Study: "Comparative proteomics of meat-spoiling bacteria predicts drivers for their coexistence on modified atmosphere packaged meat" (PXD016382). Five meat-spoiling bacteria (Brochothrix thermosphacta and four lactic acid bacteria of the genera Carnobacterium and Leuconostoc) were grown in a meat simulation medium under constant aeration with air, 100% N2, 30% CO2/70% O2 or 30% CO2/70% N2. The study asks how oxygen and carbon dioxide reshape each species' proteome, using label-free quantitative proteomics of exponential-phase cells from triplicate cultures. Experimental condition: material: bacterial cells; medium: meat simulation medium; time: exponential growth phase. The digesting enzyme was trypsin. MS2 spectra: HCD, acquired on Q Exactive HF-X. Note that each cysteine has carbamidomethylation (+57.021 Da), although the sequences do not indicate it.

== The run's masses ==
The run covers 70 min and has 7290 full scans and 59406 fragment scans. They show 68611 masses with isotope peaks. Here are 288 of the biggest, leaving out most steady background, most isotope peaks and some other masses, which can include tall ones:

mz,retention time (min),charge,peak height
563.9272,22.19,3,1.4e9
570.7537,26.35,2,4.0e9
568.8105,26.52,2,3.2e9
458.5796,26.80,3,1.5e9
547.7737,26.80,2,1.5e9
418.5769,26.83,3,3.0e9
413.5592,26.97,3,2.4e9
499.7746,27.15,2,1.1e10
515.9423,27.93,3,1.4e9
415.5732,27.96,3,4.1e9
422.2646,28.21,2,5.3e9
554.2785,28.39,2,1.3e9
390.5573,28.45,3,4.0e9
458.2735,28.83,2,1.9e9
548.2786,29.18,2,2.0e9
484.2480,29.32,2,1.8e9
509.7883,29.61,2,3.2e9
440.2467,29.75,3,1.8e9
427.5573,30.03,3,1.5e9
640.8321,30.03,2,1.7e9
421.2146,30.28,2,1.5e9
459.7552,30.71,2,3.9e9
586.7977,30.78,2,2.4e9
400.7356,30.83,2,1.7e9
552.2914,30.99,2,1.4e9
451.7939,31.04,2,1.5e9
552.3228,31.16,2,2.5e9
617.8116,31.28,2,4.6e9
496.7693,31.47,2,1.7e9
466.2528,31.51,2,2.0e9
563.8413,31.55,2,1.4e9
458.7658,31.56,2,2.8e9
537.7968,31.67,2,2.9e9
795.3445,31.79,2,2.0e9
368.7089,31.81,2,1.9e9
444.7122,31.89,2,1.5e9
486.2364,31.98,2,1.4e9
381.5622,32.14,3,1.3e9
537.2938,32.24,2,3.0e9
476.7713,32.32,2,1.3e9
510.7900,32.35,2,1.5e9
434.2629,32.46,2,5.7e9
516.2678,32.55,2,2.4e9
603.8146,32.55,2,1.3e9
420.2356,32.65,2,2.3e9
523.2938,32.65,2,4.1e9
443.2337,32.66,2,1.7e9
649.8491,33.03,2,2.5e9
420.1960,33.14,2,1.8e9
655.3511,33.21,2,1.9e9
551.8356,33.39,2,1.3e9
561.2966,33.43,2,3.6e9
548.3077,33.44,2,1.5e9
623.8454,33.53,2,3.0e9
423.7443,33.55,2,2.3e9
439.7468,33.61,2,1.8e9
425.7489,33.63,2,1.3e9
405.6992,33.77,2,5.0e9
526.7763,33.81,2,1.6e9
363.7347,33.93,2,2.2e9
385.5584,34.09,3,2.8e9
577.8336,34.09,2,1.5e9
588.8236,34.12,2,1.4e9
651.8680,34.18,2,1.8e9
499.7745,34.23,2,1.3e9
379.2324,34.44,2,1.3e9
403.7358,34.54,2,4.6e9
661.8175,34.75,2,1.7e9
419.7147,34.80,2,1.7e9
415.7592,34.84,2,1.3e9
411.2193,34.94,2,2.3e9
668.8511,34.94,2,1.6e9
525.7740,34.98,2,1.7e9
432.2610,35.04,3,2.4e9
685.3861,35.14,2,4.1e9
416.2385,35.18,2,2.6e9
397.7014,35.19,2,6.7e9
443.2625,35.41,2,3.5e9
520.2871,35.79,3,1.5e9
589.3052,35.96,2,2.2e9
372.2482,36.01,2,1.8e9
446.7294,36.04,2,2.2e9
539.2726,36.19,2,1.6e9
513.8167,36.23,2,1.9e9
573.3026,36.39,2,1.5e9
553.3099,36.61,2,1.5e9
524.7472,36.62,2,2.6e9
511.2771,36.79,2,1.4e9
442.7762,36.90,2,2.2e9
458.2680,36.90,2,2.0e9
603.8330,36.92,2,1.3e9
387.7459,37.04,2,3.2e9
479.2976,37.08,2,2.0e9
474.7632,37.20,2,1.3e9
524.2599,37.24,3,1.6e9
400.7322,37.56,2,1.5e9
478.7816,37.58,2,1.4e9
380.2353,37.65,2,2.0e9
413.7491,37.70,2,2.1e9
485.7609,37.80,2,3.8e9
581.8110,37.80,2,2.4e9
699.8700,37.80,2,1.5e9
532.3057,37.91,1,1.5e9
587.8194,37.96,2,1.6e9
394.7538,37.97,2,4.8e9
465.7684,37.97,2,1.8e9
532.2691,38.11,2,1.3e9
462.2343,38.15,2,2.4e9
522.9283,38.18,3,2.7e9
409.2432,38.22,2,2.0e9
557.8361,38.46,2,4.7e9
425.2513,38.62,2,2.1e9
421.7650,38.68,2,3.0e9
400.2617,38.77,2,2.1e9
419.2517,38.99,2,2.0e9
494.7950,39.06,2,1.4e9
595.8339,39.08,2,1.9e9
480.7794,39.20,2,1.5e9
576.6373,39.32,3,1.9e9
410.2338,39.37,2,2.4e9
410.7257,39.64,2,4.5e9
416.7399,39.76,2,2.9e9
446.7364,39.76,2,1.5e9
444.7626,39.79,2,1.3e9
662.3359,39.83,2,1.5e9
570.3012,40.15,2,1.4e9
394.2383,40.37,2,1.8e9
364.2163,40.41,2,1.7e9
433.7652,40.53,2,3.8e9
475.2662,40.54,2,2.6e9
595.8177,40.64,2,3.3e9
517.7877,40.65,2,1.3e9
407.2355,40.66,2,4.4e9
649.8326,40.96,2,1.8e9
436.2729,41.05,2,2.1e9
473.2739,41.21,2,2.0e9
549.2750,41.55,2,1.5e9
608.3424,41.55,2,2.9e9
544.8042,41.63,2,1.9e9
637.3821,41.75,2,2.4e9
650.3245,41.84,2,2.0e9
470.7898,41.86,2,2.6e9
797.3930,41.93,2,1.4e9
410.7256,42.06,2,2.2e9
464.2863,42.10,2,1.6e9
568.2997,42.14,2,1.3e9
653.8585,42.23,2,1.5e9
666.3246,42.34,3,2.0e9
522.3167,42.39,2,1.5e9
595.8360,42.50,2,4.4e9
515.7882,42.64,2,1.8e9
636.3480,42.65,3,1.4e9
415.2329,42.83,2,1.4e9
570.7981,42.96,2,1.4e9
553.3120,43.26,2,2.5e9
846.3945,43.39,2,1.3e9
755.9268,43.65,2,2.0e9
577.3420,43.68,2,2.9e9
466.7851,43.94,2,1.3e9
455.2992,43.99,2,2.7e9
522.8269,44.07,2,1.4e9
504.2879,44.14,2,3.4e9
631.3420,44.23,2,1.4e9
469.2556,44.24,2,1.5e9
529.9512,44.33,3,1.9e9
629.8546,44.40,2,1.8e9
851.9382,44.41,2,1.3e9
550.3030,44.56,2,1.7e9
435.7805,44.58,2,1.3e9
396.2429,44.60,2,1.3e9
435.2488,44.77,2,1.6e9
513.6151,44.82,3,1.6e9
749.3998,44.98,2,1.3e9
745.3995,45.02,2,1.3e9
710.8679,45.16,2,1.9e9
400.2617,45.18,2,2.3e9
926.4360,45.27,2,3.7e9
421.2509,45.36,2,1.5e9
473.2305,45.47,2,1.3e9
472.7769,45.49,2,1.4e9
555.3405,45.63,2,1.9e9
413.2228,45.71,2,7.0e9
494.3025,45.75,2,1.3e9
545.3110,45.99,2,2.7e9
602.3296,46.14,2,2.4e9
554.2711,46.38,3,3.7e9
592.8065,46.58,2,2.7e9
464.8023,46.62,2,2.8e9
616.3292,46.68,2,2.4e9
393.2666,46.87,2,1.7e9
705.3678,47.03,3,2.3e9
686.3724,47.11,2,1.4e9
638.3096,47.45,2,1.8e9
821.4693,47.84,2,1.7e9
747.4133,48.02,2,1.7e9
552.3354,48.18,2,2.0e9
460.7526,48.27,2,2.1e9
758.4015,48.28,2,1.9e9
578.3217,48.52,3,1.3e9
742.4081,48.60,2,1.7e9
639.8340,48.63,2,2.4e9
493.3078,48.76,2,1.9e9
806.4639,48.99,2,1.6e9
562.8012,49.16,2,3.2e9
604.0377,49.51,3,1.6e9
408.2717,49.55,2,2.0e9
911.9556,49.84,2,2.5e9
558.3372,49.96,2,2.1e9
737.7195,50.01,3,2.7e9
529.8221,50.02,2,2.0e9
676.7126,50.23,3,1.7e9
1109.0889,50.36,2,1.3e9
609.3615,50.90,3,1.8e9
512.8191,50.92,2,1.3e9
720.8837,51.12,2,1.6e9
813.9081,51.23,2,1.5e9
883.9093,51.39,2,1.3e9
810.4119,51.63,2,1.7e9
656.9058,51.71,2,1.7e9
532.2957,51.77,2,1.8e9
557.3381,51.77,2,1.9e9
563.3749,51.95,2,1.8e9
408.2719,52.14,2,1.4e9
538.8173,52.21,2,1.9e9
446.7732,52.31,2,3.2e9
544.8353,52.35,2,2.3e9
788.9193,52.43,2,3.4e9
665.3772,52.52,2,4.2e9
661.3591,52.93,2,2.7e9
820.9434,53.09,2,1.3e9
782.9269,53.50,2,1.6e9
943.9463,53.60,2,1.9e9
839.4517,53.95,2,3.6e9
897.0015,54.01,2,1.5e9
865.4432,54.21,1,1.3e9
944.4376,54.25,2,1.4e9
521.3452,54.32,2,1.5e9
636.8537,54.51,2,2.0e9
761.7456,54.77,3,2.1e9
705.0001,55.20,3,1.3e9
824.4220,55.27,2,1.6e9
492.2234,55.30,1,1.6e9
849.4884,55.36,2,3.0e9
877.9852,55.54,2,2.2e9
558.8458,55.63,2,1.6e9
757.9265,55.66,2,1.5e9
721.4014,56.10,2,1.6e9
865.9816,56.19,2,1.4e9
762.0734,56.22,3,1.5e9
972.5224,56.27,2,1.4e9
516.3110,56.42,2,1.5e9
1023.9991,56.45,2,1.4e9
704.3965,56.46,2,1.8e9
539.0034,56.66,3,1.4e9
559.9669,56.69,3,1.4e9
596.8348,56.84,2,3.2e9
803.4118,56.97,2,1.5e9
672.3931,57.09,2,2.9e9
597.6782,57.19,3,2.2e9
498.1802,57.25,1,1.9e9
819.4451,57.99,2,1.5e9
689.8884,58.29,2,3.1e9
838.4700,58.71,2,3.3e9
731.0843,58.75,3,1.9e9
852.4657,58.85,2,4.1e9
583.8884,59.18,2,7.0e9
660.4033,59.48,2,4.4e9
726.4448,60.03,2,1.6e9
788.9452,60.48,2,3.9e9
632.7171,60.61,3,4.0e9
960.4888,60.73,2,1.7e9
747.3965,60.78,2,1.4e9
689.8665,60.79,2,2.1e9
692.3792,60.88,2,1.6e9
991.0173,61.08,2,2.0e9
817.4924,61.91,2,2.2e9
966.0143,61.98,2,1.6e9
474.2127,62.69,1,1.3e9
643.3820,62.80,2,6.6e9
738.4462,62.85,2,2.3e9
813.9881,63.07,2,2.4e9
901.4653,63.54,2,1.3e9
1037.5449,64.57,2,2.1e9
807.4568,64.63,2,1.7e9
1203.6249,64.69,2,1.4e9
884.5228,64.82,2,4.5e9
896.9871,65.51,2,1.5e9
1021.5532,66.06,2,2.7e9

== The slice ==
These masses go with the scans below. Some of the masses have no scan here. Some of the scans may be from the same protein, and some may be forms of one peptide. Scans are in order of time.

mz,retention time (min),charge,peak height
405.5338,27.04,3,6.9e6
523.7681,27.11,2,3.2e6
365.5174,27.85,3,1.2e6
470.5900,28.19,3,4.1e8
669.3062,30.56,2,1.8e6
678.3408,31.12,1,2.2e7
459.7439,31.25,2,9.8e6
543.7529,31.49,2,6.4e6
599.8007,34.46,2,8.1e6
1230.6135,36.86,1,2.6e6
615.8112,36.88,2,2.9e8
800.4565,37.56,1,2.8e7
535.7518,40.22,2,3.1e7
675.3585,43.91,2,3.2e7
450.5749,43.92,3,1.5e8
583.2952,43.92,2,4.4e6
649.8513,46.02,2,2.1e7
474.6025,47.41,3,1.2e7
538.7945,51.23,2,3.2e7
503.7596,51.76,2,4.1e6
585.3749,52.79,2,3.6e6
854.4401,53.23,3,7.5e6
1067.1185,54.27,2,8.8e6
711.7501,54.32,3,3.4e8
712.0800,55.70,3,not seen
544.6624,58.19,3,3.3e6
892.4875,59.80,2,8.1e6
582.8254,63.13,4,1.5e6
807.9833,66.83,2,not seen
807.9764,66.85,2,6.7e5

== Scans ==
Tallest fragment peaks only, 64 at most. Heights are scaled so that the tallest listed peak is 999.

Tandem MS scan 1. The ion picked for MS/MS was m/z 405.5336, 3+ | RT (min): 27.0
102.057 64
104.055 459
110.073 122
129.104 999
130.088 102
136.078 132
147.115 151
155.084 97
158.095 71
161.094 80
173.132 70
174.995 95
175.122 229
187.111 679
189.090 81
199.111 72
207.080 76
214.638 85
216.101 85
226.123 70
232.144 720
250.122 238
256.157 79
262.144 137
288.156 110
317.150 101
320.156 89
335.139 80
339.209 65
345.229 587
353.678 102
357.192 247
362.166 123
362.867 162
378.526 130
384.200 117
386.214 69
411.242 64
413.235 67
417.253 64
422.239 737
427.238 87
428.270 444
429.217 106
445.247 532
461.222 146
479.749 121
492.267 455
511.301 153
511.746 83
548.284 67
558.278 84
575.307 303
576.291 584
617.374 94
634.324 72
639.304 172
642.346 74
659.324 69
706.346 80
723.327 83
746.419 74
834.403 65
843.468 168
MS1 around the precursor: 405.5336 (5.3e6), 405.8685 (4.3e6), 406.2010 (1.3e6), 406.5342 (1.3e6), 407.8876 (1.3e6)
First choice: KTSGAMM[Oxidation]M[Oxidation]LGR, probability 99%
Fragment annotation: y1 at 175.122, y2 at 232.144, y3 at 345.229, y4 at 492.267, y5 at 639.304, y5²⁺ at 320.156, b5 at 445.247, b6 at 576.291, b7 at 723.327, b7²⁺ at 362.166, y1-NH3 at 158.095, y4-CH4SO at 428.270, y5-CH4SO at 575.307, y5-CH4SO²⁺ at 288.156, y6-CH4SO at 706.346, y8-CH4SO at 834.403, b5-H2O at 427.238, b6-H2O at 558.278, b7-CH4SO at 659.324, a5 at 417.253, parent-CH4SO³⁺ at 384.200, int. SGA at 216.101, int. TSGA at 317.150, M immonium at 104.055

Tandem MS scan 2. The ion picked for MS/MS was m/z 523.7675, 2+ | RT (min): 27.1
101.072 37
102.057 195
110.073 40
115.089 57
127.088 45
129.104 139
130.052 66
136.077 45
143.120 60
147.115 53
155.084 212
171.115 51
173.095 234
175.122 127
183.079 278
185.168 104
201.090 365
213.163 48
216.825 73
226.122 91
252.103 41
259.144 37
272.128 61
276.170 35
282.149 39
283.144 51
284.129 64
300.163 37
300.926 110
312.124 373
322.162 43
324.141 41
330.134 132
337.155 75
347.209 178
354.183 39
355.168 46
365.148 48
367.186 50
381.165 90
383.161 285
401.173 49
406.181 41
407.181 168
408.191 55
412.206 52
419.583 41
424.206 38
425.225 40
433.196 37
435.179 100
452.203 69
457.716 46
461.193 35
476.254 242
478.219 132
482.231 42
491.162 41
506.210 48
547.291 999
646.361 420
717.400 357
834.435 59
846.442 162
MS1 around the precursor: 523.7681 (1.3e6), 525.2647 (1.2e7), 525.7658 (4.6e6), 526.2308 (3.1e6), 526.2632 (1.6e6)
First choice: EAEAVAEATR, probability 99%
Fragment annotation: y1 at 175.122, y2 at 276.170, y3 at 347.209, y4 at 476.254, y5 at 547.291, y6 at 646.361, y7 at 717.400, y8 at 846.442, b2 at 201.090, b3 at 330.134, b4 at 401.173, y2-NH3 at 259.144, b2-H2O at 183.079, b3-H2O at 312.124, b4-H2O at 383.161, b5-H2O at 482.231, a1 at 102.057, a2 at 173.095, int. AV-CO at 143.120, int. AV at 171.115, int. AEA at 272.128, int. EAV-H2O at 282.149, int. EAV at 300.163

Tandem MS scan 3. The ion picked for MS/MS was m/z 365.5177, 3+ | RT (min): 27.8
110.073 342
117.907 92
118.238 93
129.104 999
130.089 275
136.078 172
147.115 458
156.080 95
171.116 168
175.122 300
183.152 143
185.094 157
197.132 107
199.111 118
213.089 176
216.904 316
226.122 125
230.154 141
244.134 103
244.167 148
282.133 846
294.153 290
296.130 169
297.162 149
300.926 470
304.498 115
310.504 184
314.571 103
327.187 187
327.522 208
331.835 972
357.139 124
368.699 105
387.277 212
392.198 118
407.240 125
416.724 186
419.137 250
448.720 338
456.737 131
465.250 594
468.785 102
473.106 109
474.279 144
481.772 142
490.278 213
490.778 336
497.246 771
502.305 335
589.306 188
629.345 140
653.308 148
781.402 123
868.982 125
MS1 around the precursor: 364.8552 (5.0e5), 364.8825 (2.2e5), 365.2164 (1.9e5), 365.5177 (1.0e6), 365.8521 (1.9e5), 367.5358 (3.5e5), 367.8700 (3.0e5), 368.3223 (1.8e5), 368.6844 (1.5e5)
First choice: TPDKDMLM[Oxidation]K, probability 98%
Fragment annotation: y1 at 147.115, y2 at 294.153, y3 at 407.240, y5 at 653.308, y6 at 781.402, y7²⁺ at 448.720, y8²⁺ at 497.246, y8³⁺ at 331.835, b2 at 199.111, y1-H2O at 129.104, y1-NH3 at 130.089, y2-CH4SO at 230.154, y4-CH4SO at 474.279, y5-CH4SO at 589.306, y7-CH4SO²⁺ at 416.724, y8-CH4SO²⁺ at 465.250, b3-H2O at 296.130, b7-H2O²⁺ at 392.198, a2 at 171.116

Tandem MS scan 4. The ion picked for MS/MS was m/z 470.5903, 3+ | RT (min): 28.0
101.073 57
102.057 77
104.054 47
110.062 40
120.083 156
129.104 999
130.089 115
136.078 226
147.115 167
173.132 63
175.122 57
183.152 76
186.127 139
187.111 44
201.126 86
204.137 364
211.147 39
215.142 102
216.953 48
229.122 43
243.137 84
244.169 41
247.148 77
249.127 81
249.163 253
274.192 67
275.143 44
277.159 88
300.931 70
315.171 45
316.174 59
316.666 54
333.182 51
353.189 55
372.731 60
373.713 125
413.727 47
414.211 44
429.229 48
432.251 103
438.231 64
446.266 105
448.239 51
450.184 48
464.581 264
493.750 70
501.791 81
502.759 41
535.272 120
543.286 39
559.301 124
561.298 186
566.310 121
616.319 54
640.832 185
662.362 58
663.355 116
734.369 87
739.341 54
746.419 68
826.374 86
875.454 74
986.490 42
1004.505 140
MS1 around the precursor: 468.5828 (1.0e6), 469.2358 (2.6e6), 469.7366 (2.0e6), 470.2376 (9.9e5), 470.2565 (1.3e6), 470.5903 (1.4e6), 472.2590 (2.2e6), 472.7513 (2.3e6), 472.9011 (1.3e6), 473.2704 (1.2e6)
First choice: KYIEEGKDLEGK selected as M+1, probability 90%
Fragment annotation: y1 at 147.115, y2 at 204.137, y3 at 333.182, y4 at 446.266, y5 at 561.298, y7 at 746.419, y7²⁺ at 373.713, y8 at 875.454, y8²⁺ at 438.231, y9 at 1004.505, y9²⁺ at 502.759, y10²⁺ at 559.301, y11²⁺ at 640.832, b5 at 663.355, y1-H2O at 129.104, y1-NH3 at 130.089, y2-H2O at 186.127, y2-NH3 at 187.111, y3-H2O at 315.171, y5-H2O at 543.286, y8-H2O²⁺ at 429.229, y9-H2O at 986.490, y9-H2O²⁺ at 493.750, b2-NH3 at 275.143, parent-NH3³⁺ at 464.581, E immonium at 102.057, Y immonium at 136.078

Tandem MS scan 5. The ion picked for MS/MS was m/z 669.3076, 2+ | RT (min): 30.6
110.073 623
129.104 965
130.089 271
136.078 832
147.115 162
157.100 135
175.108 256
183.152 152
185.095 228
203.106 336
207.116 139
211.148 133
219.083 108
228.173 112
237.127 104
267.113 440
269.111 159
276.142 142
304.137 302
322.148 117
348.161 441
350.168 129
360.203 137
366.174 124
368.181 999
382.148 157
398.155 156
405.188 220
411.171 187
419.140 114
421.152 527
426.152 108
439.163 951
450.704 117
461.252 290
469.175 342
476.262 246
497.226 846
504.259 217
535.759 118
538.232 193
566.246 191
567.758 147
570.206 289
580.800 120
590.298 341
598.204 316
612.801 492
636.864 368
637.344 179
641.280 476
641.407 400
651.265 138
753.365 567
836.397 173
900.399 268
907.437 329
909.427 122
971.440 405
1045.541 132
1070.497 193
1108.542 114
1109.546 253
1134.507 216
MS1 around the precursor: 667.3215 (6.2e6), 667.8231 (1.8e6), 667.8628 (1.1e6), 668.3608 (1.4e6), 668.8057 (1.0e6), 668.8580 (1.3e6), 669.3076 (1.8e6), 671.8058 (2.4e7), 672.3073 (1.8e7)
First choice: TTYAM[Oxidation]YETGQR selected as M+1, probability 99%
Fragment annotation: y3 at 360.203, y4 at 461.252, y5 at 590.298, y6 at 753.365, y7 at 900.399, y7²⁺ at 450.704, y8 at 971.440, y9 at 1134.507, y9²⁺ at 567.758, b2 at 203.106, b3 at 366.174, y6-H2O²⁺ at 368.181, y7-CH4SO at 836.397, y8-CH4SO at 907.437, y9-CH4SO²⁺ at 535.759, b2-H2O at 185.095, b3-H2O at 348.161, a2 at 175.108, int. YAM[Oxidation] at 382.148, Y immonium at 136.078

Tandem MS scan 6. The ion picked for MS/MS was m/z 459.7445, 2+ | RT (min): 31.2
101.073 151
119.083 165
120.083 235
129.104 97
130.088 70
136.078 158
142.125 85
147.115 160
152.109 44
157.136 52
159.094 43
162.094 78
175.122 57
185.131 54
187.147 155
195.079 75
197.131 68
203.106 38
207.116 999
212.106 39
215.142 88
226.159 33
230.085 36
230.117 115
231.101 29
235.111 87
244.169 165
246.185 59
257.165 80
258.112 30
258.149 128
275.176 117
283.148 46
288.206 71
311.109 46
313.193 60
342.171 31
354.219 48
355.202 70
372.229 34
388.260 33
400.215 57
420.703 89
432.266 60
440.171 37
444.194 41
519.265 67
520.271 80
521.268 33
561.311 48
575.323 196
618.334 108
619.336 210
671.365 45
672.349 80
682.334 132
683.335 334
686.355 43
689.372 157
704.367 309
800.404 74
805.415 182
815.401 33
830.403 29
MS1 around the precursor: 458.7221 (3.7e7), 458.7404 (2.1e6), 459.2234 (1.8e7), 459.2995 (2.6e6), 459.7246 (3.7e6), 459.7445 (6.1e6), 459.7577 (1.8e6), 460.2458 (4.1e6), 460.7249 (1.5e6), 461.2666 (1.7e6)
First choice: TQQEWVK, probability 90%
Fragment annotation: y1 at 147.115, y2 at 246.185, y3 at 432.266, y4 at 561.311, y5 at 689.372, b2 at 230.117, y1-H2O at 129.104, y1-NH3 at 130.088, y5-H2O at 671.365, y5-NH3 at 672.349, y6-NH3 at 800.404, y6-H2O²⁺ at 400.215, b2-H2O at 212.106, Q immonium at 101.073, W immonium at 159.094

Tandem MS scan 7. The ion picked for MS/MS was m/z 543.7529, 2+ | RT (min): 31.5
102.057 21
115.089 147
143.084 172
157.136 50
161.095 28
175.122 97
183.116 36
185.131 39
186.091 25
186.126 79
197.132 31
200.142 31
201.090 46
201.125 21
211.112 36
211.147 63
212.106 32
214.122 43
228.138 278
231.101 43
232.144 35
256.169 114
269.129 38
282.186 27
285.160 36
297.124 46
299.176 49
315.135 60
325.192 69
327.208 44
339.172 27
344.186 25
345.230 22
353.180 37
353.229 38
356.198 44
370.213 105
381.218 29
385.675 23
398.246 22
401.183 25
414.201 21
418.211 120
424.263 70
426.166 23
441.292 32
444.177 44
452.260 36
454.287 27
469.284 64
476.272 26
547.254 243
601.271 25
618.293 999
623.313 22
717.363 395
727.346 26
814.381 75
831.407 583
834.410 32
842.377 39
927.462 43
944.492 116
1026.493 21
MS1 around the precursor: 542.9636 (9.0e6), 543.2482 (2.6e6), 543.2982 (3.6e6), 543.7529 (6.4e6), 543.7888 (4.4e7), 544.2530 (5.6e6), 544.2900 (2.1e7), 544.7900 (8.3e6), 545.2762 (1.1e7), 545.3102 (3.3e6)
Compared with scan 1, the neutral mass is about 128.09 Da lighter. Shared peaks include that scan's y1, y2 and y3.
First choice: TSGAM[Oxidation]M[Oxidation]MLGR, probability 85% or something else, probability 15%
Fragment annotation: y1 at 175.122, y2 at 232.144, y3 at 345.230, y4 at 476.272, y5 at 623.313, y6²⁺ at 385.675, y8-CH4SO at 834.410, a2 at 161.095
Likely co-fragmented peptide: AALNVAENER, 2+, precursor 543.79. Ions: b2 at 143.084, b3 at 256.169, b4 at 370.213, y3 at 418.211, b5 at 469.284, y4 at 547.254, y5 at 618.293, y6 at 717.363, y7 at 831.407, y8 at 944.492

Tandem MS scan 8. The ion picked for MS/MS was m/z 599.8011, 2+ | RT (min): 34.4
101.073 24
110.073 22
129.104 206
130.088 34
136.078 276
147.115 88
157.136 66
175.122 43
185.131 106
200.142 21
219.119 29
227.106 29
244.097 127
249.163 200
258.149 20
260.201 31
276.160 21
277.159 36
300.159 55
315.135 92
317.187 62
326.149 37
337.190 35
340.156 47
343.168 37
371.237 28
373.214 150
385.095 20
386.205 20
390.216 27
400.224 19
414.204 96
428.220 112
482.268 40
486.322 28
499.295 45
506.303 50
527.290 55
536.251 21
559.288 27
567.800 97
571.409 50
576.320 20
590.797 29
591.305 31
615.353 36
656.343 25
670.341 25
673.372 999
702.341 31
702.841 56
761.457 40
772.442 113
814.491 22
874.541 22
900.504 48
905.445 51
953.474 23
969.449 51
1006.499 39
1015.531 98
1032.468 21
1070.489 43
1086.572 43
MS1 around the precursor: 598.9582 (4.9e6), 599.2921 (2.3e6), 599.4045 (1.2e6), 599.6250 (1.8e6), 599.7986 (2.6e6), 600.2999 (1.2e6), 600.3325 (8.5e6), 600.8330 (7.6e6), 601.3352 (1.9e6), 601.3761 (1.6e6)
First choice: KTSGAMMM[Oxidation]LGR, probability 30% or KTSGAMM[Oxidation]MLGR, probability 30% or KTSGAM[Oxidation]MMLGR, probability 25%
Fragment annotation (best match): y1 at 175.122, y9 at 969.449, y10 at 1070.489, b3 at 317.187, b3-NH3 at 300.159, b5-NH3 at 428.220

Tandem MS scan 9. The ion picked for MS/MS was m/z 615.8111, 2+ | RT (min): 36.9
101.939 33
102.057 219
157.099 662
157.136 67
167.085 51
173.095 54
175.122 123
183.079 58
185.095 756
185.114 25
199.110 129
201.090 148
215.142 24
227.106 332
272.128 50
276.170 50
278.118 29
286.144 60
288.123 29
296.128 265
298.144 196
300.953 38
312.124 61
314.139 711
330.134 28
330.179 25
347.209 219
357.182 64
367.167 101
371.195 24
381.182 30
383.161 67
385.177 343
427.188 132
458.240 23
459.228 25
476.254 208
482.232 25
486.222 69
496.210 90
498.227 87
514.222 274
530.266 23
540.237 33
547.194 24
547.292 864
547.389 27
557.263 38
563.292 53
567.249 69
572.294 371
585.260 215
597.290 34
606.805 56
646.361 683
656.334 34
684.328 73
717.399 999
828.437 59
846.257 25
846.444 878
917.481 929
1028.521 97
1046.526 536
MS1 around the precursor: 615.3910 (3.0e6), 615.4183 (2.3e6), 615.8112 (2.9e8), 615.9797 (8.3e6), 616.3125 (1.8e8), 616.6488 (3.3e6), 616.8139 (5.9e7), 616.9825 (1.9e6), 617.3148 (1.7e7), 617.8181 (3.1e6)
Compared with scan 2, this peptide measures about 184.09 Da heavier. Recurring here: that scan's y1, y2, y3, y4, y5, y6, y7 and y8. Shifted by that mass: scan 2's b2 to 385.177 (b4 here), b3 to 514.222 (b5 here), b4 to 585.260 (b6 here).
First choice: SPEAEAVAEATR, probability 99%
Fragment annotation: y1 at 175.122, y2 at 276.170, y3 at 347.209, y4 at 476.254, y5 at 547.292, y6 at 646.361, y7 at 717.399, y8 at 846.444, y9 at 917.481, y10 at 1046.526, y11²⁺ at 572.294, b2 at 185.095, b3 at 314.139, b4 at 385.177, b5 at 514.222, b6 at 585.260, b7 at 684.328, y3-NH3 at 330.179, y4-H2O at 458.240, y4-NH3 at 459.228, y5-NH3 at 530.266, y8-H2O at 828.437, y10-H2O at 1028.521, y11-H2O²⁺ at 563.292, b2-H2O at 167.085, b3-H2O at 296.128, b4-H2O at 367.167, b5-H2O at 496.210, b6-H2O at 567.249, a2 at 157.099, a3 at 286.144, a4 at 357.182, a6 at 557.263, a7 at 656.334, parent-H2O²⁺ at 606.805, int. AT at 173.095, int. EA-H2O at 183.079, int. PE-CO at 199.110, int. EA at 201.090, int. PE at 227.106, int. AEA at 272.128, int. PEA at 298.144, int. EAE-H2O at 312.124, int. EAE at 330.134, int. AEAV at 371.195, int. PEAE at 427.188, int. PEAEA at 498.227, E immonium at 102.057

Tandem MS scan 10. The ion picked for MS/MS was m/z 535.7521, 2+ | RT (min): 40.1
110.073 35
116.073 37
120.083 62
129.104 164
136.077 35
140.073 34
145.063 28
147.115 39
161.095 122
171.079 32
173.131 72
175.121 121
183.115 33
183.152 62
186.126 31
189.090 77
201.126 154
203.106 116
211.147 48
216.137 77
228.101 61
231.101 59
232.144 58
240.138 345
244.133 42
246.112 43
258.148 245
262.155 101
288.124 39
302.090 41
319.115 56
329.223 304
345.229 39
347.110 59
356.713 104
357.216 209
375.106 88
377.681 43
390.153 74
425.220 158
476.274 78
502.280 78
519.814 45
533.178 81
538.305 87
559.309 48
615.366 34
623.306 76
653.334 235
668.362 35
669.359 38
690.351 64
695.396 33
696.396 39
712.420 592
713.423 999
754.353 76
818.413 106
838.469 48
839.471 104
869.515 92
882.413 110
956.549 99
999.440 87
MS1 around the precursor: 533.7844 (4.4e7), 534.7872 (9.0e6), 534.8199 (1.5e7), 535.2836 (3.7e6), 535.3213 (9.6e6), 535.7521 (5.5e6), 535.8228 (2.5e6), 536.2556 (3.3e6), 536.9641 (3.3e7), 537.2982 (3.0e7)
Against scan 7, the neutral mass is about 16.00 Da lighter. Recurring here: scan 7's y1, y2, y3, y4 and y5. Moved by the same mass, divided by the ion's charge: scan 7's y6²⁺ to 377.681.
First choice: TSGAMM[Oxidation]MLGR, probability 85% or something else, probability 15%
Fragment annotation: y1 at 175.121, y2 at 232.144, y3 at 345.229, y4 at 476.274, y5 at 623.306, y6 at 754.353, y6²⁺ at 377.681, y8 at 882.413, b2 at 189.090, b3 at 246.112, y5-CH4SO at 559.309, y6-CH4SO at 690.351, y8-CH4SO at 818.413, b2-H2O at 171.079, b3-H2O at 228.101, a2 at 161.095

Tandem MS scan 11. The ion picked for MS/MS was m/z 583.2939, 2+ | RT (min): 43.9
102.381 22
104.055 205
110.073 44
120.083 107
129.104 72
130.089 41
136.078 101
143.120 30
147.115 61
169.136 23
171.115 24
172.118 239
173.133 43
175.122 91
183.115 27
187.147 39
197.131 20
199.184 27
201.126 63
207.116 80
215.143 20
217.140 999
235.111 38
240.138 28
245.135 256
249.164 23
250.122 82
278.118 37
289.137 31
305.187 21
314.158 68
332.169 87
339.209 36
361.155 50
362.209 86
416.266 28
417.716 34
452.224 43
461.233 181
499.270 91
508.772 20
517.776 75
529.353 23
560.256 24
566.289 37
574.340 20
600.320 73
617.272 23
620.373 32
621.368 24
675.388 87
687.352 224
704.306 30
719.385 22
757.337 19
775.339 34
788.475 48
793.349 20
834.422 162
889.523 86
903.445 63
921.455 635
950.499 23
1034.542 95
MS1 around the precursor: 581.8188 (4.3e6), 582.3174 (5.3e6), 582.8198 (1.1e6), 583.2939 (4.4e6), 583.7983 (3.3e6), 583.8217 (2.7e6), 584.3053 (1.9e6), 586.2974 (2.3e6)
First choice: MLSFSTHGSAK, probability 99%
Fragment annotation: y1 at 147.115, y3 at 305.187, y4 at 362.209, y5 at 499.270, y6 at 600.320, y7 at 687.352, y8 at 834.422, y8²⁺ at 417.716, y9 at 921.455, y9²⁺ at 461.233, y10 at 1034.542, y10²⁺ at 517.776, b2 at 245.135, b3 at 332.169, y1-H2O at 129.104, y1-NH3 at 130.089, y2-NH3 at 201.126, y9-H2O at 903.445, y9-H2O²⁺ at 452.224, y10-H2O²⁺ at 508.772, b3-H2O at 314.158, a2 at 217.140, int. SF-CO at 207.116, int. SF at 235.111, M immonium at 104.055, H immonium at 110.073, F immonium at 120.083

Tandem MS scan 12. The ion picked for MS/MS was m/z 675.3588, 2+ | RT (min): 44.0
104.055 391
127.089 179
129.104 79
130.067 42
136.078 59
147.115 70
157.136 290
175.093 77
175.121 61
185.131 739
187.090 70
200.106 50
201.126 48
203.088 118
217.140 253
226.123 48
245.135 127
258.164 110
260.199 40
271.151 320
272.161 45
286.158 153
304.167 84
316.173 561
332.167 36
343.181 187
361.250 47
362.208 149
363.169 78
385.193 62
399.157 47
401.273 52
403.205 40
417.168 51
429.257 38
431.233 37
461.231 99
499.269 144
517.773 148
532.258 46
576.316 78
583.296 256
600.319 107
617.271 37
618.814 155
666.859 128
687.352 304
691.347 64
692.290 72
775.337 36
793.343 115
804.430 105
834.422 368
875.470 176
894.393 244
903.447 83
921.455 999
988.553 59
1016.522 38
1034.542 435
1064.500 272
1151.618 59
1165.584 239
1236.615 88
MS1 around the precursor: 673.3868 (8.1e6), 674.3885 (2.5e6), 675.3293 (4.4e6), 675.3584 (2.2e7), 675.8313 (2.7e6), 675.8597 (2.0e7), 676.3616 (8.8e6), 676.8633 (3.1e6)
Compared with scan 11, the neutral mass is about 184.13 Da heavier. The two peak together, so the shorter may have broken off the longer in the ion source. Recurring here: scan 11's y5, y6, y7, y8, y9, y9²⁺, y10 and y10²⁺. Shifted by that mass: that scan's b2 to 429.257 (b4 here).
First choice: IAMLSFSTHGSAK, probability 99%
Fragment annotation: y1 at 147.115, y4 at 362.208, y5 at 499.269, y6 at 600.319, y7 at 687.352, y8 at 834.422, y9 at 921.455, y9²⁺ at 461.231, y10 at 1034.542, y10²⁺ at 517.773, y11 at 1165.584, y11²⁺ at 583.296, y12 at 1236.615, y12²⁺ at 618.814, b2 at 185.131, b3 at 316.173, b4 at 429.257, y1-H2O at 129.104, y2-NH3 at 201.126, y9-H2O at 903.447, y10-H2O at 1016.522, a2 at 157.136, int. AM-CO at 175.093, int. AM at 203.088, int. ML-CO at 217.140, int. ML at 245.135, int. MLS at 332.167, int. AMLS at 403.205, M immonium at 104.055
Likely co-fragmented peptide: QAYIALDGTGVSR, 2+, precursor 675.86. Ions: y1 at 175.121, b2 at 200.106, b3 at 363.169, y6 at 576.316, y7 at 691.347, y8 at 804.430, y9 at 875.470, y10 at 988.553, y11 at 1151.618

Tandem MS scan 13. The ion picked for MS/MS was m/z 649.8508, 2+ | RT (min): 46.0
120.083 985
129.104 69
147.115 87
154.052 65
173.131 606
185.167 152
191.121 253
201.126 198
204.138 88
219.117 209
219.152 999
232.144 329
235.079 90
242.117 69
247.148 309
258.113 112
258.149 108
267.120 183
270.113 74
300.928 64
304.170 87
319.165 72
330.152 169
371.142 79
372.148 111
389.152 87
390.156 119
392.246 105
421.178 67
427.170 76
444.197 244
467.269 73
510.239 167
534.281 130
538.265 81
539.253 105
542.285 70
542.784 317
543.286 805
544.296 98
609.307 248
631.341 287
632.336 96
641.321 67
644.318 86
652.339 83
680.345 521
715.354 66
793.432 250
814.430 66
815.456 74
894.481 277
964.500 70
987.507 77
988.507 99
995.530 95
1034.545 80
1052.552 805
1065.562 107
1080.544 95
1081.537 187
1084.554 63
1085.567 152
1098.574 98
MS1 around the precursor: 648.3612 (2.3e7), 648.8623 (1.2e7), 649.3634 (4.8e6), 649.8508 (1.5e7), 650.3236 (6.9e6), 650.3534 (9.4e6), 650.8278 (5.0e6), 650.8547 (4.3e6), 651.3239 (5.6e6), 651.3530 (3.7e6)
First choice: SLLGMYKNTSGK, probability 15% or HVCLRSGAGSVR, probability 10% or something else, probability 75%
Fragment annotation (best match): y1 at 147.115, y2 at 204.138, y10 at 1098.574, b2 at 201.126, b7 at 793.432, y1-H2O at 129.104, y10-NH3 at 1081.537, a2 at 173.131

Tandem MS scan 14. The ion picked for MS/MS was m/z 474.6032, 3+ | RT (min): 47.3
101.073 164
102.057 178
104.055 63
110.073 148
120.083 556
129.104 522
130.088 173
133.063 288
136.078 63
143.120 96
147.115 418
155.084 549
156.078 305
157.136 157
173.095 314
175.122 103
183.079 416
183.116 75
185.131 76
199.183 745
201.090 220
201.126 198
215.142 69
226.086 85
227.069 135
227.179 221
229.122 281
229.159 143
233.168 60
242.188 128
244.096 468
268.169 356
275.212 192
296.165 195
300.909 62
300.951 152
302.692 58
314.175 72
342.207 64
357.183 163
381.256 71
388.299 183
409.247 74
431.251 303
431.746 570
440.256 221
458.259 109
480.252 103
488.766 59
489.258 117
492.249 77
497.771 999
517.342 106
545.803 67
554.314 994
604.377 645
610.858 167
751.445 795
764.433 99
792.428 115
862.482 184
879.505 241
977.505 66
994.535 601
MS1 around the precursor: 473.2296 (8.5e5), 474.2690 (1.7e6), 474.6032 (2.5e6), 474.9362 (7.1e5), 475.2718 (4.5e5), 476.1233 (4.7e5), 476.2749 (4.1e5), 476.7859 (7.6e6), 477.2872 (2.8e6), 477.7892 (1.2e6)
First choice: unidentified

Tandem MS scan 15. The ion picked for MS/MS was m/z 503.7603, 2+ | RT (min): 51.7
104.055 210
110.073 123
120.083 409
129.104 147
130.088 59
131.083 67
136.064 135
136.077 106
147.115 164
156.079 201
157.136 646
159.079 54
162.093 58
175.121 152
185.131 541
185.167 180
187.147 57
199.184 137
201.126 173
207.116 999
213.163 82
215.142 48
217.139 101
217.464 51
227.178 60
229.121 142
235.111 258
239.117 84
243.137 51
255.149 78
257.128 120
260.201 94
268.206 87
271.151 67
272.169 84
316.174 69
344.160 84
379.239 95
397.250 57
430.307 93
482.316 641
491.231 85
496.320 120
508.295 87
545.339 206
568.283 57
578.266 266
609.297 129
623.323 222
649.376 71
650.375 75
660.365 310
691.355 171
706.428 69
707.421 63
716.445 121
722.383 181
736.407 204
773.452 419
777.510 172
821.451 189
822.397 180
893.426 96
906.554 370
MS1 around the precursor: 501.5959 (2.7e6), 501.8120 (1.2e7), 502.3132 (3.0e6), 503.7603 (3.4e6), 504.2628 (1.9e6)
Relative to scan 12, this peptide measures about 343.20 Da lighter. The peaks in common include scan 12's b2 and b3. Shifted by that mass: scan 12's y6 to 257.128 (y2 here), y7 to 344.160 (y3 here), y8 to 491.231 (y4 here), y9 to 578.266 (y5 here), y10 to 691.355 (y6 here).
First choice: IAMLSFSTH, probability 99%
Fragment annotation: y1 at 156.079, y2 at 257.128, y3 at 344.160, y4 at 491.231, y5 at 578.266, y6 at 691.355, y7 at 822.397, y8 at 893.426, b2 at 185.131, b3 at 316.174, y2-H2O at 239.117, a2 at 157.136, M immonium at 104.055, H immonium at 110.073, F immonium at 120.083

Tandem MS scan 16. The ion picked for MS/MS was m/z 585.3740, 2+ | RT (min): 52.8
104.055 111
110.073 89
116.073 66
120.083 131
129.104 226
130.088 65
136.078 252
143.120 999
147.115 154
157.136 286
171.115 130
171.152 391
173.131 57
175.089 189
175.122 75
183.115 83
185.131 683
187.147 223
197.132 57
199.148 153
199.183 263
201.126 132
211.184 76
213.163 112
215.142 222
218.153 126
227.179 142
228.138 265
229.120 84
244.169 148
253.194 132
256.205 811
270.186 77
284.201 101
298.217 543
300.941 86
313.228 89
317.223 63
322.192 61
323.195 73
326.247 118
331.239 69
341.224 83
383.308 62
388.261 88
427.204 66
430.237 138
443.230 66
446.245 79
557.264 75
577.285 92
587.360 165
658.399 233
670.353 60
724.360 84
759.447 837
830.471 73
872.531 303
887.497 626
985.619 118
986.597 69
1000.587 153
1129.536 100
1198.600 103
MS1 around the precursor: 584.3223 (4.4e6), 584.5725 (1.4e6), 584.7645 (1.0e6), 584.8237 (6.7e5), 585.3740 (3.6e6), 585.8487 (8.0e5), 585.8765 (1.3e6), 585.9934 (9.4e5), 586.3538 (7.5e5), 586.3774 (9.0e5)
First choice: LALITAAQAVAK, probability 99%
Fragment annotation: y1 at 147.115, y2 at 218.153, y3 at 317.223, y4 at 388.261, y6 at 587.360, y7 at 658.399, y8 at 759.447, y9 at 872.531, y10 at 985.619, b2 at 185.131, b3 at 298.217, y1-H2O at 129.104, y1-NH3 at 130.088, y2-NH3 at 201.126, a2 at 157.136

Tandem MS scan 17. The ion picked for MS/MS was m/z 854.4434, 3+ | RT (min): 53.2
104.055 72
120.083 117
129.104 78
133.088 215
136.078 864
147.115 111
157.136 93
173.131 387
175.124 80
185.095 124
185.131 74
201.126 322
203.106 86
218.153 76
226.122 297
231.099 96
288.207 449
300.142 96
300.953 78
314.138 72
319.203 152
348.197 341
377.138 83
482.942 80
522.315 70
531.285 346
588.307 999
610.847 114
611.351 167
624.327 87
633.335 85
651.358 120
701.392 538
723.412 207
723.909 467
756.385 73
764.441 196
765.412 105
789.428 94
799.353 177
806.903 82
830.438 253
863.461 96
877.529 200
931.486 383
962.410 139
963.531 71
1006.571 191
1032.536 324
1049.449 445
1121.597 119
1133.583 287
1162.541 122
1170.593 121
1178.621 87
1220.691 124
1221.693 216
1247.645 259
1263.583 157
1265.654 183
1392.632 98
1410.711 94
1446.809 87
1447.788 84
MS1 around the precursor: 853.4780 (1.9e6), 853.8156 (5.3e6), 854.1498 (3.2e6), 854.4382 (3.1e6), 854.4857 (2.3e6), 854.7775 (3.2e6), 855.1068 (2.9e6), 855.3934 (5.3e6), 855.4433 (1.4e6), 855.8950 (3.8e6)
First choice: ALTVHELLEDGSYTTTEIGPDTAK, probability 99%
Fragment annotation: y1 at 147.115, y2 at 218.153, y3 at 319.203, y5 at 531.285, y6 at 588.307, y7 at 701.392, y8 at 830.438, y9 at 931.486, y10 at 1032.536, y11 at 1133.583, b2 at 185.131, b5 at 522.315, b6 at 651.358, b7 at 764.441, b8 at 877.529, b9 at 1006.571, b10 at 1121.597, b11 at 1178.621, b12 at 1265.654, b12²⁺ at 633.335, y1-H2O at 129.104, y2-NH3 at 201.126, b12-H2O at 1247.645, b12-H2O²⁺ at 624.327, b13-H2O at 1410.711, b14-H2O²⁺ at 756.385, b15-H2O²⁺ at 806.903, a2 at 157.136, int. TT-H2O at 185.095, int. TT at 203.106, int. TE at 231.099, int. PDT at 314.138, Y immonium at 136.078

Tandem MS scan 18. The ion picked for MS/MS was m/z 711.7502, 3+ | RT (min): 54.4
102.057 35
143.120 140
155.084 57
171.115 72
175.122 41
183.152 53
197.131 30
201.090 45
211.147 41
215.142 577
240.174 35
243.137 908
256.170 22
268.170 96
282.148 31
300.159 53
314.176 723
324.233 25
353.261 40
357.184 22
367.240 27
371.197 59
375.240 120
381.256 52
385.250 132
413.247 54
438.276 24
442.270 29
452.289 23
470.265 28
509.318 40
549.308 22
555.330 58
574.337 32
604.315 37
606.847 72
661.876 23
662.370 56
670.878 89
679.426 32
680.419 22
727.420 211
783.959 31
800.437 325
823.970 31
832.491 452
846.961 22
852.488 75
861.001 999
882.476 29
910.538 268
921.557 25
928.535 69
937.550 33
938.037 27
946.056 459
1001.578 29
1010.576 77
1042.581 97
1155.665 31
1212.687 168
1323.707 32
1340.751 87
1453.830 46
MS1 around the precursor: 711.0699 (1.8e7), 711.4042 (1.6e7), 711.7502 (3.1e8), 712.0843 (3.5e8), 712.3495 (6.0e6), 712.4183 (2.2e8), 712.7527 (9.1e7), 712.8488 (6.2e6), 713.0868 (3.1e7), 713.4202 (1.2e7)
First choice: LEAVGPILQGLNKPVNDLSR, probability 99%
Fragment annotation: y1 at 175.122, y3 at 375.240, y5 at 604.315, y7 at 800.437, y8 at 928.535, y9 at 1042.581, y10 at 1155.665, y11 at 1212.687, y11²⁺ at 606.847, y12 at 1340.751, y12²⁺ at 670.878, y13 at 1453.830, y13²⁺ at 727.420, y14²⁺ at 783.959, y15²⁺ at 832.491, y16²⁺ at 861.001, y17²⁺ at 910.538, y18²⁺ at 946.056, y19²⁺ at 1010.576, b2 at 243.137, b3 at 314.176, b4 at 413.247, b5 at 470.265, b9 at 921.557, y12-H2O²⁺ at 661.876, y12-NH3²⁺ at 662.370, y15-NH3²⁺ at 823.970, y16-NH3²⁺ at 852.488, y18-NH3²⁺ at 937.550, y19-H2O²⁺ at 1001.578, b6-H2O at 549.308, a2 at 215.142, a4 at 385.250, a5 at 442.270, int. AV-CO at 143.120, int. GP at 155.084, int. AV at 171.115, int. PI-CO at 183.152, int. PV at 197.131, int. EA at 201.090, int. PI at 211.147, int. GPI at 268.170, int. EAV-H2O at 282.148, int. EAV at 300.159, int. PIL at 324.233, int. EAVG at 357.184, int. VGPI at 367.240, int. GPIL at 381.256, int. PILQG at 509.318, E immonium at 102.057

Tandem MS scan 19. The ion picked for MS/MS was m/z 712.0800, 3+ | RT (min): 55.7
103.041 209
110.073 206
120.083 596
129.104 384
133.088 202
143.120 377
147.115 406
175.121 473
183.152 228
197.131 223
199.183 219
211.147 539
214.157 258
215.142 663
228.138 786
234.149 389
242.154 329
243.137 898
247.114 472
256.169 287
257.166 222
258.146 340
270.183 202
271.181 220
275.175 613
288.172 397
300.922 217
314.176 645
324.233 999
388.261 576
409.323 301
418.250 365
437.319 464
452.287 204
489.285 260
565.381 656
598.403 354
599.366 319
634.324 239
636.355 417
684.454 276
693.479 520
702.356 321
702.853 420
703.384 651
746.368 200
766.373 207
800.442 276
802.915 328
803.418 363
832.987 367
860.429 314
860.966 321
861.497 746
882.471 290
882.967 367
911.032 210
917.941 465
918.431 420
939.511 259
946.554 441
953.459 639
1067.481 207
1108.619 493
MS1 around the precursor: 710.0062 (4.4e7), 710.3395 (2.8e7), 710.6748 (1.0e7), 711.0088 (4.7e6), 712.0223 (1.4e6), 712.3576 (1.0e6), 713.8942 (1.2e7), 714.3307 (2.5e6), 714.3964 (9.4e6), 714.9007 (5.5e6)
Relative to scan 18, the neutral mass is about 0.99 Da heavier. Recurring here: scan 18's b2, b3, y1 and y7. Shifted by that mass, divided by the ion's charge: that scan's y15²⁺ to 832.987, y16²⁺ to 861.497, y17²⁺ to 911.032, y18²⁺ to 946.554.
First choice: LEAVGPILQGLN[Deamidated]KPVNDLSR, probability 65% or LEAVGPILQ[Deamidated]GLNKPVNDLSR, probability 15% or something else, probability 20%
Fragment annotation (best match): y1 at 175.121, y6 at 703.384, y7 at 800.442, y15²⁺ at 832.987, y16²⁺ at 861.497, y17²⁺ at 911.032, y18²⁺ at 946.554, b2 at 243.137, b3 at 314.176, a2 at 215.142

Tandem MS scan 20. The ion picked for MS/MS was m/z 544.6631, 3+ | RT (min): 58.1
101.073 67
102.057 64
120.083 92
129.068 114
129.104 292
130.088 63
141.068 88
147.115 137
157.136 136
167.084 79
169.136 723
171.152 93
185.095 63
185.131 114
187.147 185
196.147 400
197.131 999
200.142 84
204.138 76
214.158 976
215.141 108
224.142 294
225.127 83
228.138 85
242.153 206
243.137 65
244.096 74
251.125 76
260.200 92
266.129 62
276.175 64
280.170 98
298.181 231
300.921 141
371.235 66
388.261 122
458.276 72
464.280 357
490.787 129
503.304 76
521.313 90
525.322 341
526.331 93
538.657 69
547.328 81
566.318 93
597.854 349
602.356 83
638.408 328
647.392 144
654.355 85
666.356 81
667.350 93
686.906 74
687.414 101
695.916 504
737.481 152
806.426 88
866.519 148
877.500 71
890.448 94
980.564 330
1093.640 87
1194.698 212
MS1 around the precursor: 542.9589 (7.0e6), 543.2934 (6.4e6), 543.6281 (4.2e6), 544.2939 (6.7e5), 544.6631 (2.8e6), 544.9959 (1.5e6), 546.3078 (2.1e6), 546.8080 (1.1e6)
First choice: QLPVTINEVLHQLK, probability 99%
Fragment annotation: y1 at 147.115, y2 at 260.200, y3 at 388.261, y4 at 525.322, y5 at 638.408, y6 at 737.481, y7 at 866.519, y8 at 980.564, y8²⁺ at 490.787, y9 at 1093.640, y9²⁺ at 547.328, y10 at 1194.698, y10²⁺ at 597.854, y11²⁺ at 647.392, y12²⁺ at 695.916, y12³⁺ at 464.280, b2 at 242.153, y1-H2O at 129.104, y1-NH3 at 130.088, y3-NH3 at 371.235, y12-H2O²⁺ at 686.906, b2-H2O at 224.142, b2-NH3 at 225.127, b5-H2O at 521.313, b8-H2O at 877.500, a1 at 101.073, a2 at 214.158, parent-H2O³⁺ at 538.657, int. PV-CO at 169.136, int. TI-CO at 187.147, int. PV at 197.131, int. IN-CO at 200.142, int. TI at 215.141, int. IN at 228.138, int. NE at 244.096, int. HQ at 266.129, int. PVT-H2O at 280.170, int. PVT at 298.181, int. PVTINE at 654.355, E immonium at 102.057, y12-H2O²⁺ iso1 at 687.414

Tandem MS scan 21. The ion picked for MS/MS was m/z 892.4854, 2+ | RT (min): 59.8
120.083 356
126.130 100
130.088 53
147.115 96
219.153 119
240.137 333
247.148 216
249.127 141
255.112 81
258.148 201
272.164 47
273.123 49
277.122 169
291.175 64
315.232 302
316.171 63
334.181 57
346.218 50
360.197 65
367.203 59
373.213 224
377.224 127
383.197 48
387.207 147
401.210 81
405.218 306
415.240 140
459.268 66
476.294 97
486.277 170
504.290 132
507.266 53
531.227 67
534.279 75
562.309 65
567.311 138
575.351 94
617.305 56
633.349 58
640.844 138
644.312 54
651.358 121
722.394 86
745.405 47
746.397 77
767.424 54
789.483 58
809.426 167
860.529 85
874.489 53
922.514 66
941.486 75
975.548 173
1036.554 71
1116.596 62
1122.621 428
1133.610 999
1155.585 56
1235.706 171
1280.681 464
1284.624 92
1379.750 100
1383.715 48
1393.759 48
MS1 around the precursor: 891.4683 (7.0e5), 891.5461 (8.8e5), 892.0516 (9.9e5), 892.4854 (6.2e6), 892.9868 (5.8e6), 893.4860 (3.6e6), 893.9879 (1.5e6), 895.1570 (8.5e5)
First choice: ASVFVFPNLSAGNIGYK, probability 99%
Fragment annotation: y1 at 147.115, y3 at 367.203, y7 at 722.394, y8 at 809.426, y9 at 922.514, y10 at 1036.554, y11²⁺ at 567.311, y12 at 1280.681, y12²⁺ at 640.844, y13 at 1379.750, b3 at 258.148, b4 at 405.218, b5 at 504.290, b6 at 651.358, b9 at 975.548, b11 at 1133.610, y1-NH3 at 130.088, b3-H2O at 240.137, b4-H2O at 387.207, b5-H2O at 486.277, b6-H2O at 633.349, b11-NH3 at 1116.596, a4 at 377.224, a5 at 476.294, int. VF-CO at 219.153, int. VF at 247.148, int. LSA at 272.164, int. SVF-H2O at 316.171, int. SVF at 334.181, int. VFV at 346.218, F immonium at 120.083

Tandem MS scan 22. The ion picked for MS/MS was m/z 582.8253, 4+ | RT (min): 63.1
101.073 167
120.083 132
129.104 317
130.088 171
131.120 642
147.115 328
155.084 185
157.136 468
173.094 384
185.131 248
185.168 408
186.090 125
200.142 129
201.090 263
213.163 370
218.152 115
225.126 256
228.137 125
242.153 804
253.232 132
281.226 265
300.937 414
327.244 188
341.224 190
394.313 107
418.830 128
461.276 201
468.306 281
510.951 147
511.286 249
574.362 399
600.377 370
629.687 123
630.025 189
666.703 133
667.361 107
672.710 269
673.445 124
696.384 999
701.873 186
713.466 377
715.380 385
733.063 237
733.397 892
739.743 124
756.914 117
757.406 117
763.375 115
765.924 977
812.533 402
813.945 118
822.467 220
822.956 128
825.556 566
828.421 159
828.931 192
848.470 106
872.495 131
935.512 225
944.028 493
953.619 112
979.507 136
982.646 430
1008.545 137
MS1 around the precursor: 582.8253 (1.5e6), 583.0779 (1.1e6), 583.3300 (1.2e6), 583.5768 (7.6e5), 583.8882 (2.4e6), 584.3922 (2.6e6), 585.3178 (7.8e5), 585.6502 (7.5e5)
First choice: LQAEGSVIPVLLGNPEVIAATAK plus a calcium ion in place of two protons (+37.947 Da), site not determined, probability 40% or something else, probability 60%
Fragment annotation: y1 at 147.115, y2 at 218.152, y5 at 461.276, y6 at 574.362, y15²⁺ at 765.924, y16²⁺ at 822.467, y19²⁺ at 944.028, y20²⁺ at 1008.545, b2 at 242.153, y1-H2O at 129.104, y1-NH3 at 130.088, y2-H2O at 200.142, y15-H2O²⁺ at 756.914, y15-NH3²⁺ at 757.406, y16-NH3²⁺ at 813.945, y19-NH3²⁺ at 935.512, b2-NH3 at 225.126, Q immonium at 101.073

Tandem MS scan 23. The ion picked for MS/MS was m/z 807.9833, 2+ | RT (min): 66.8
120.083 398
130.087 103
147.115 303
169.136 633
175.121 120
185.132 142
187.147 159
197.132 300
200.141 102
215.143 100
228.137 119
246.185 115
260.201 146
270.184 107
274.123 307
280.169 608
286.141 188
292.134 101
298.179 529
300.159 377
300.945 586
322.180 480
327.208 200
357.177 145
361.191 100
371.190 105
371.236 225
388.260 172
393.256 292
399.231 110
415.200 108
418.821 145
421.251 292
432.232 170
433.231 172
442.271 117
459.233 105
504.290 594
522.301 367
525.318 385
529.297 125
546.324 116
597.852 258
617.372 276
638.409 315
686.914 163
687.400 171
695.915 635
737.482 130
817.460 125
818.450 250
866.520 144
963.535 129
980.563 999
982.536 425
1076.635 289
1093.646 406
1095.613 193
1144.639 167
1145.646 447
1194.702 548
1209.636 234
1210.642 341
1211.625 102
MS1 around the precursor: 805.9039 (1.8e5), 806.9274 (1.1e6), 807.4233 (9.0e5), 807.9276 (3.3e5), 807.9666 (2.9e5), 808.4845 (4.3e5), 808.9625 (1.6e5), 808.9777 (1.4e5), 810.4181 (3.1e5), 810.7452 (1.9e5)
Relative to scan 20, the neutral mass is about 17.02 Da lighter. Shared peaks include scan 20's y5, y6, y7, y8, y9, y10, y10²⁺ and y12²⁺.
First choice: [Gln->pyro-Glu]-QLPVTINEVLHQLK, probability 90%
Fragment annotation: y1 at 147.115, y2 at 260.201, y3 at 388.260, y4 at 525.318, y5 at 638.409, y6 at 737.482, y7 at 866.520, y8 at 980.563, y9 at 1093.646, y10 at 1194.702, y10²⁺ at 597.852, y12²⁺ at 695.915, b3 at 322.180, b4 at 421.251, b5 at 522.301, y1-NH3 at 130.087, y3-NH3 at 371.236, y8-NH3 at 963.535, y9-NH3 at 1076.635, y12-H2O²⁺ at 686.914, y12-NH3²⁺ at 687.400, b5-H2O at 504.290, b6-H2O at 617.372, b11-NH3 at 1210.642, a2 at 197.132, a4 at 393.256, int. TI-CO at 187.147, int. IN-CO at 200.141, int. TI at 215.143, int. IN at 228.137, int. PVT-H2O at 280.169, int. PVT at 298.179

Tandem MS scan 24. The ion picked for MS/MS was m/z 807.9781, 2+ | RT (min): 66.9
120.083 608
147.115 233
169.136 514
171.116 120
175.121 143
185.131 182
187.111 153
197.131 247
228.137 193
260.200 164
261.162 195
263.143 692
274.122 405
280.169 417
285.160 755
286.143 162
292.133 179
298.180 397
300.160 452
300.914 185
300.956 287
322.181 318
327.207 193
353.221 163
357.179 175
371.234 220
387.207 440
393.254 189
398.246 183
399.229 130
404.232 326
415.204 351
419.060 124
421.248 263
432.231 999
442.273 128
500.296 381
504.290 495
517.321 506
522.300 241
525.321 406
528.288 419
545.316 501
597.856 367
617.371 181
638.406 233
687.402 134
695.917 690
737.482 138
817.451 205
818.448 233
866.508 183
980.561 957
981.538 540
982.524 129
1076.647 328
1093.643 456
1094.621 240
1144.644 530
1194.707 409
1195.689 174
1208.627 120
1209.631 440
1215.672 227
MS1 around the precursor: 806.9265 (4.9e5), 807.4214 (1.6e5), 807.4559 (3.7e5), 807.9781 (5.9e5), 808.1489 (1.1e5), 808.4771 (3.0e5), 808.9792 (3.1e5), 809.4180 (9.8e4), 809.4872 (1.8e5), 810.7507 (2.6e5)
The same precursor as scan 23 and at about the same time. Recurring here: scan 23's y5, y6, y7, y8, y9, y10, y10²⁺ and y12²⁺.
First choice: [Gln->pyro-Glu]-QLPVTINEVLHQLK, probability 99%
Fragment annotation: y1 at 147.115, y2 at 260.200, y4 at 525.321, y5 at 638.406, y6 at 737.482, y7 at 866.508, y8 at 980.561, y9 at 1093.643, y10 at 1194.707, y10²⁺ at 597.856, y12²⁺ at 695.917, b3 at 322.181, b4 at 421.248, b5 at 522.300, y3-NH3 at 371.234, y12-NH3²⁺ at 687.402, b5-H2O at 504.290, b6-H2O at 617.371, a2 at 197.131, a4 at 393.254, int. PVT-H2O at 280.169, int. PVT at 298.180, int. INE at 357.179

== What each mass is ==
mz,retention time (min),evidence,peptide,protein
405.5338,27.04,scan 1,KTSGAMM[Oxidation]M[Oxidation]LGR,pta
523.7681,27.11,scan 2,EAEAVAEATR,pta
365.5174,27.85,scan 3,TPDKDMLM[Oxidation]K,Putative HTH-type transcriptional regulator AnsR (A0A1D2KSM2)
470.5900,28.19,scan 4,KYIEEGKDLEGK selected as M+1,fba
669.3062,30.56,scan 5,TTYAM[Oxidation]YETGQR selected as M+1,Putative HTH-type transcriptional regulator AnsR (A0A1D2KSM2)
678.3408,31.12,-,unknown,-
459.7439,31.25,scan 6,TQQEWVK,Cupin (A0A1D2K3K9)
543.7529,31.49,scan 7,TSGAM[Oxidation]M[Oxidation]MLGR,pta
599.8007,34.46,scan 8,KTSGAMMM[Oxidation]LGR (site uncertain),pta
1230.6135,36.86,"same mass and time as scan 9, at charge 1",SPEAEAVAEATR,pta
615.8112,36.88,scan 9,SPEAEAVAEATR,pta
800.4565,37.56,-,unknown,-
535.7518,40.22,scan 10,TSGAMM[Oxidation]MLGR,pta
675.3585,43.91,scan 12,IAMLSFSTHGSAK,pta
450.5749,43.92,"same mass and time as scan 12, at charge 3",IAMLSFSTHGSAK,pta
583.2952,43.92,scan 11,MLSFSTHGSAK,pta
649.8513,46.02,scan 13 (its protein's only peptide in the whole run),SLLGMYKNTSGK (only a guess),"ABC transporter ATP-binding protein (A0AAW8RG27), if the peptide is right (rests on one peptide)"
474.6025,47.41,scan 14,unknown,-
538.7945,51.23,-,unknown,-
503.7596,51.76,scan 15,IAMLSFSTH,pta
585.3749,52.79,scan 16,LALITAAQAVAK,pta
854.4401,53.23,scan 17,ALTVHELLEDGSYTTTEIGPDTAK,Cupin (A0A1D2K3K9)
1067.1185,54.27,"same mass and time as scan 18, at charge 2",LEAVGPILQGLNKPVNDLSR,pta
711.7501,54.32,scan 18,LEAVGPILQGLNKPVNDLSR,pta
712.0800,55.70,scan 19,LEAVGPILQGLN[Deamidated]KPVNDLSR (uncertain),"pta, if the peptide is right"
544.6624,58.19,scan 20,QLPVTINEVLHQLK,Protein kinase domain-containing protein (A0A291KG47)
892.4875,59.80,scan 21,ASVFVFPNLSAGNIGYK,pta
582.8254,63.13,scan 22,"LQAEGSVIPVLLGNPEVIAATAK, carrying a calcium ion in place of two protons (+37.947 Da) at an undetermined site (only a guess)","pta, if the peptide is right"
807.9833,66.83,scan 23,[Gln->pyro-Glu]-QLPVTINEVLHQLK,Protein kinase domain-containing protein (A0A291KG47)
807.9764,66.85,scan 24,[Gln->pyro-Glu]-QLPVTINEVLHQLK,Protein kinase domain-containing protein (A0A291KG47)

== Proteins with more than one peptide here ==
- Scans 1, 2, 7, 8, 9, 10, 11, 12, 15, 16, 18 and 21: 10 peptides of Phosphate acetyltransferase (pta, A0A1D2L2U4). These scans cover residues 148-158, 198-222, 261-277, 285-304 and 314-325 of its 325 residues. Scans 19 and 22 may belong here too.
- Scans 3 and 5: 2 peptides of Putative HTH-type transcriptional regulator AnsR (BTBSAS_10023, A0A1D2KSM2). These scans cover residues 27-46 of its 104 residues.
- Scans 6 and 17: 2 peptides of Cupin (BTBSAS_40007, A0A1D2K3K9). These scans cover residues 3-9 and 73-96 of its 165 residues.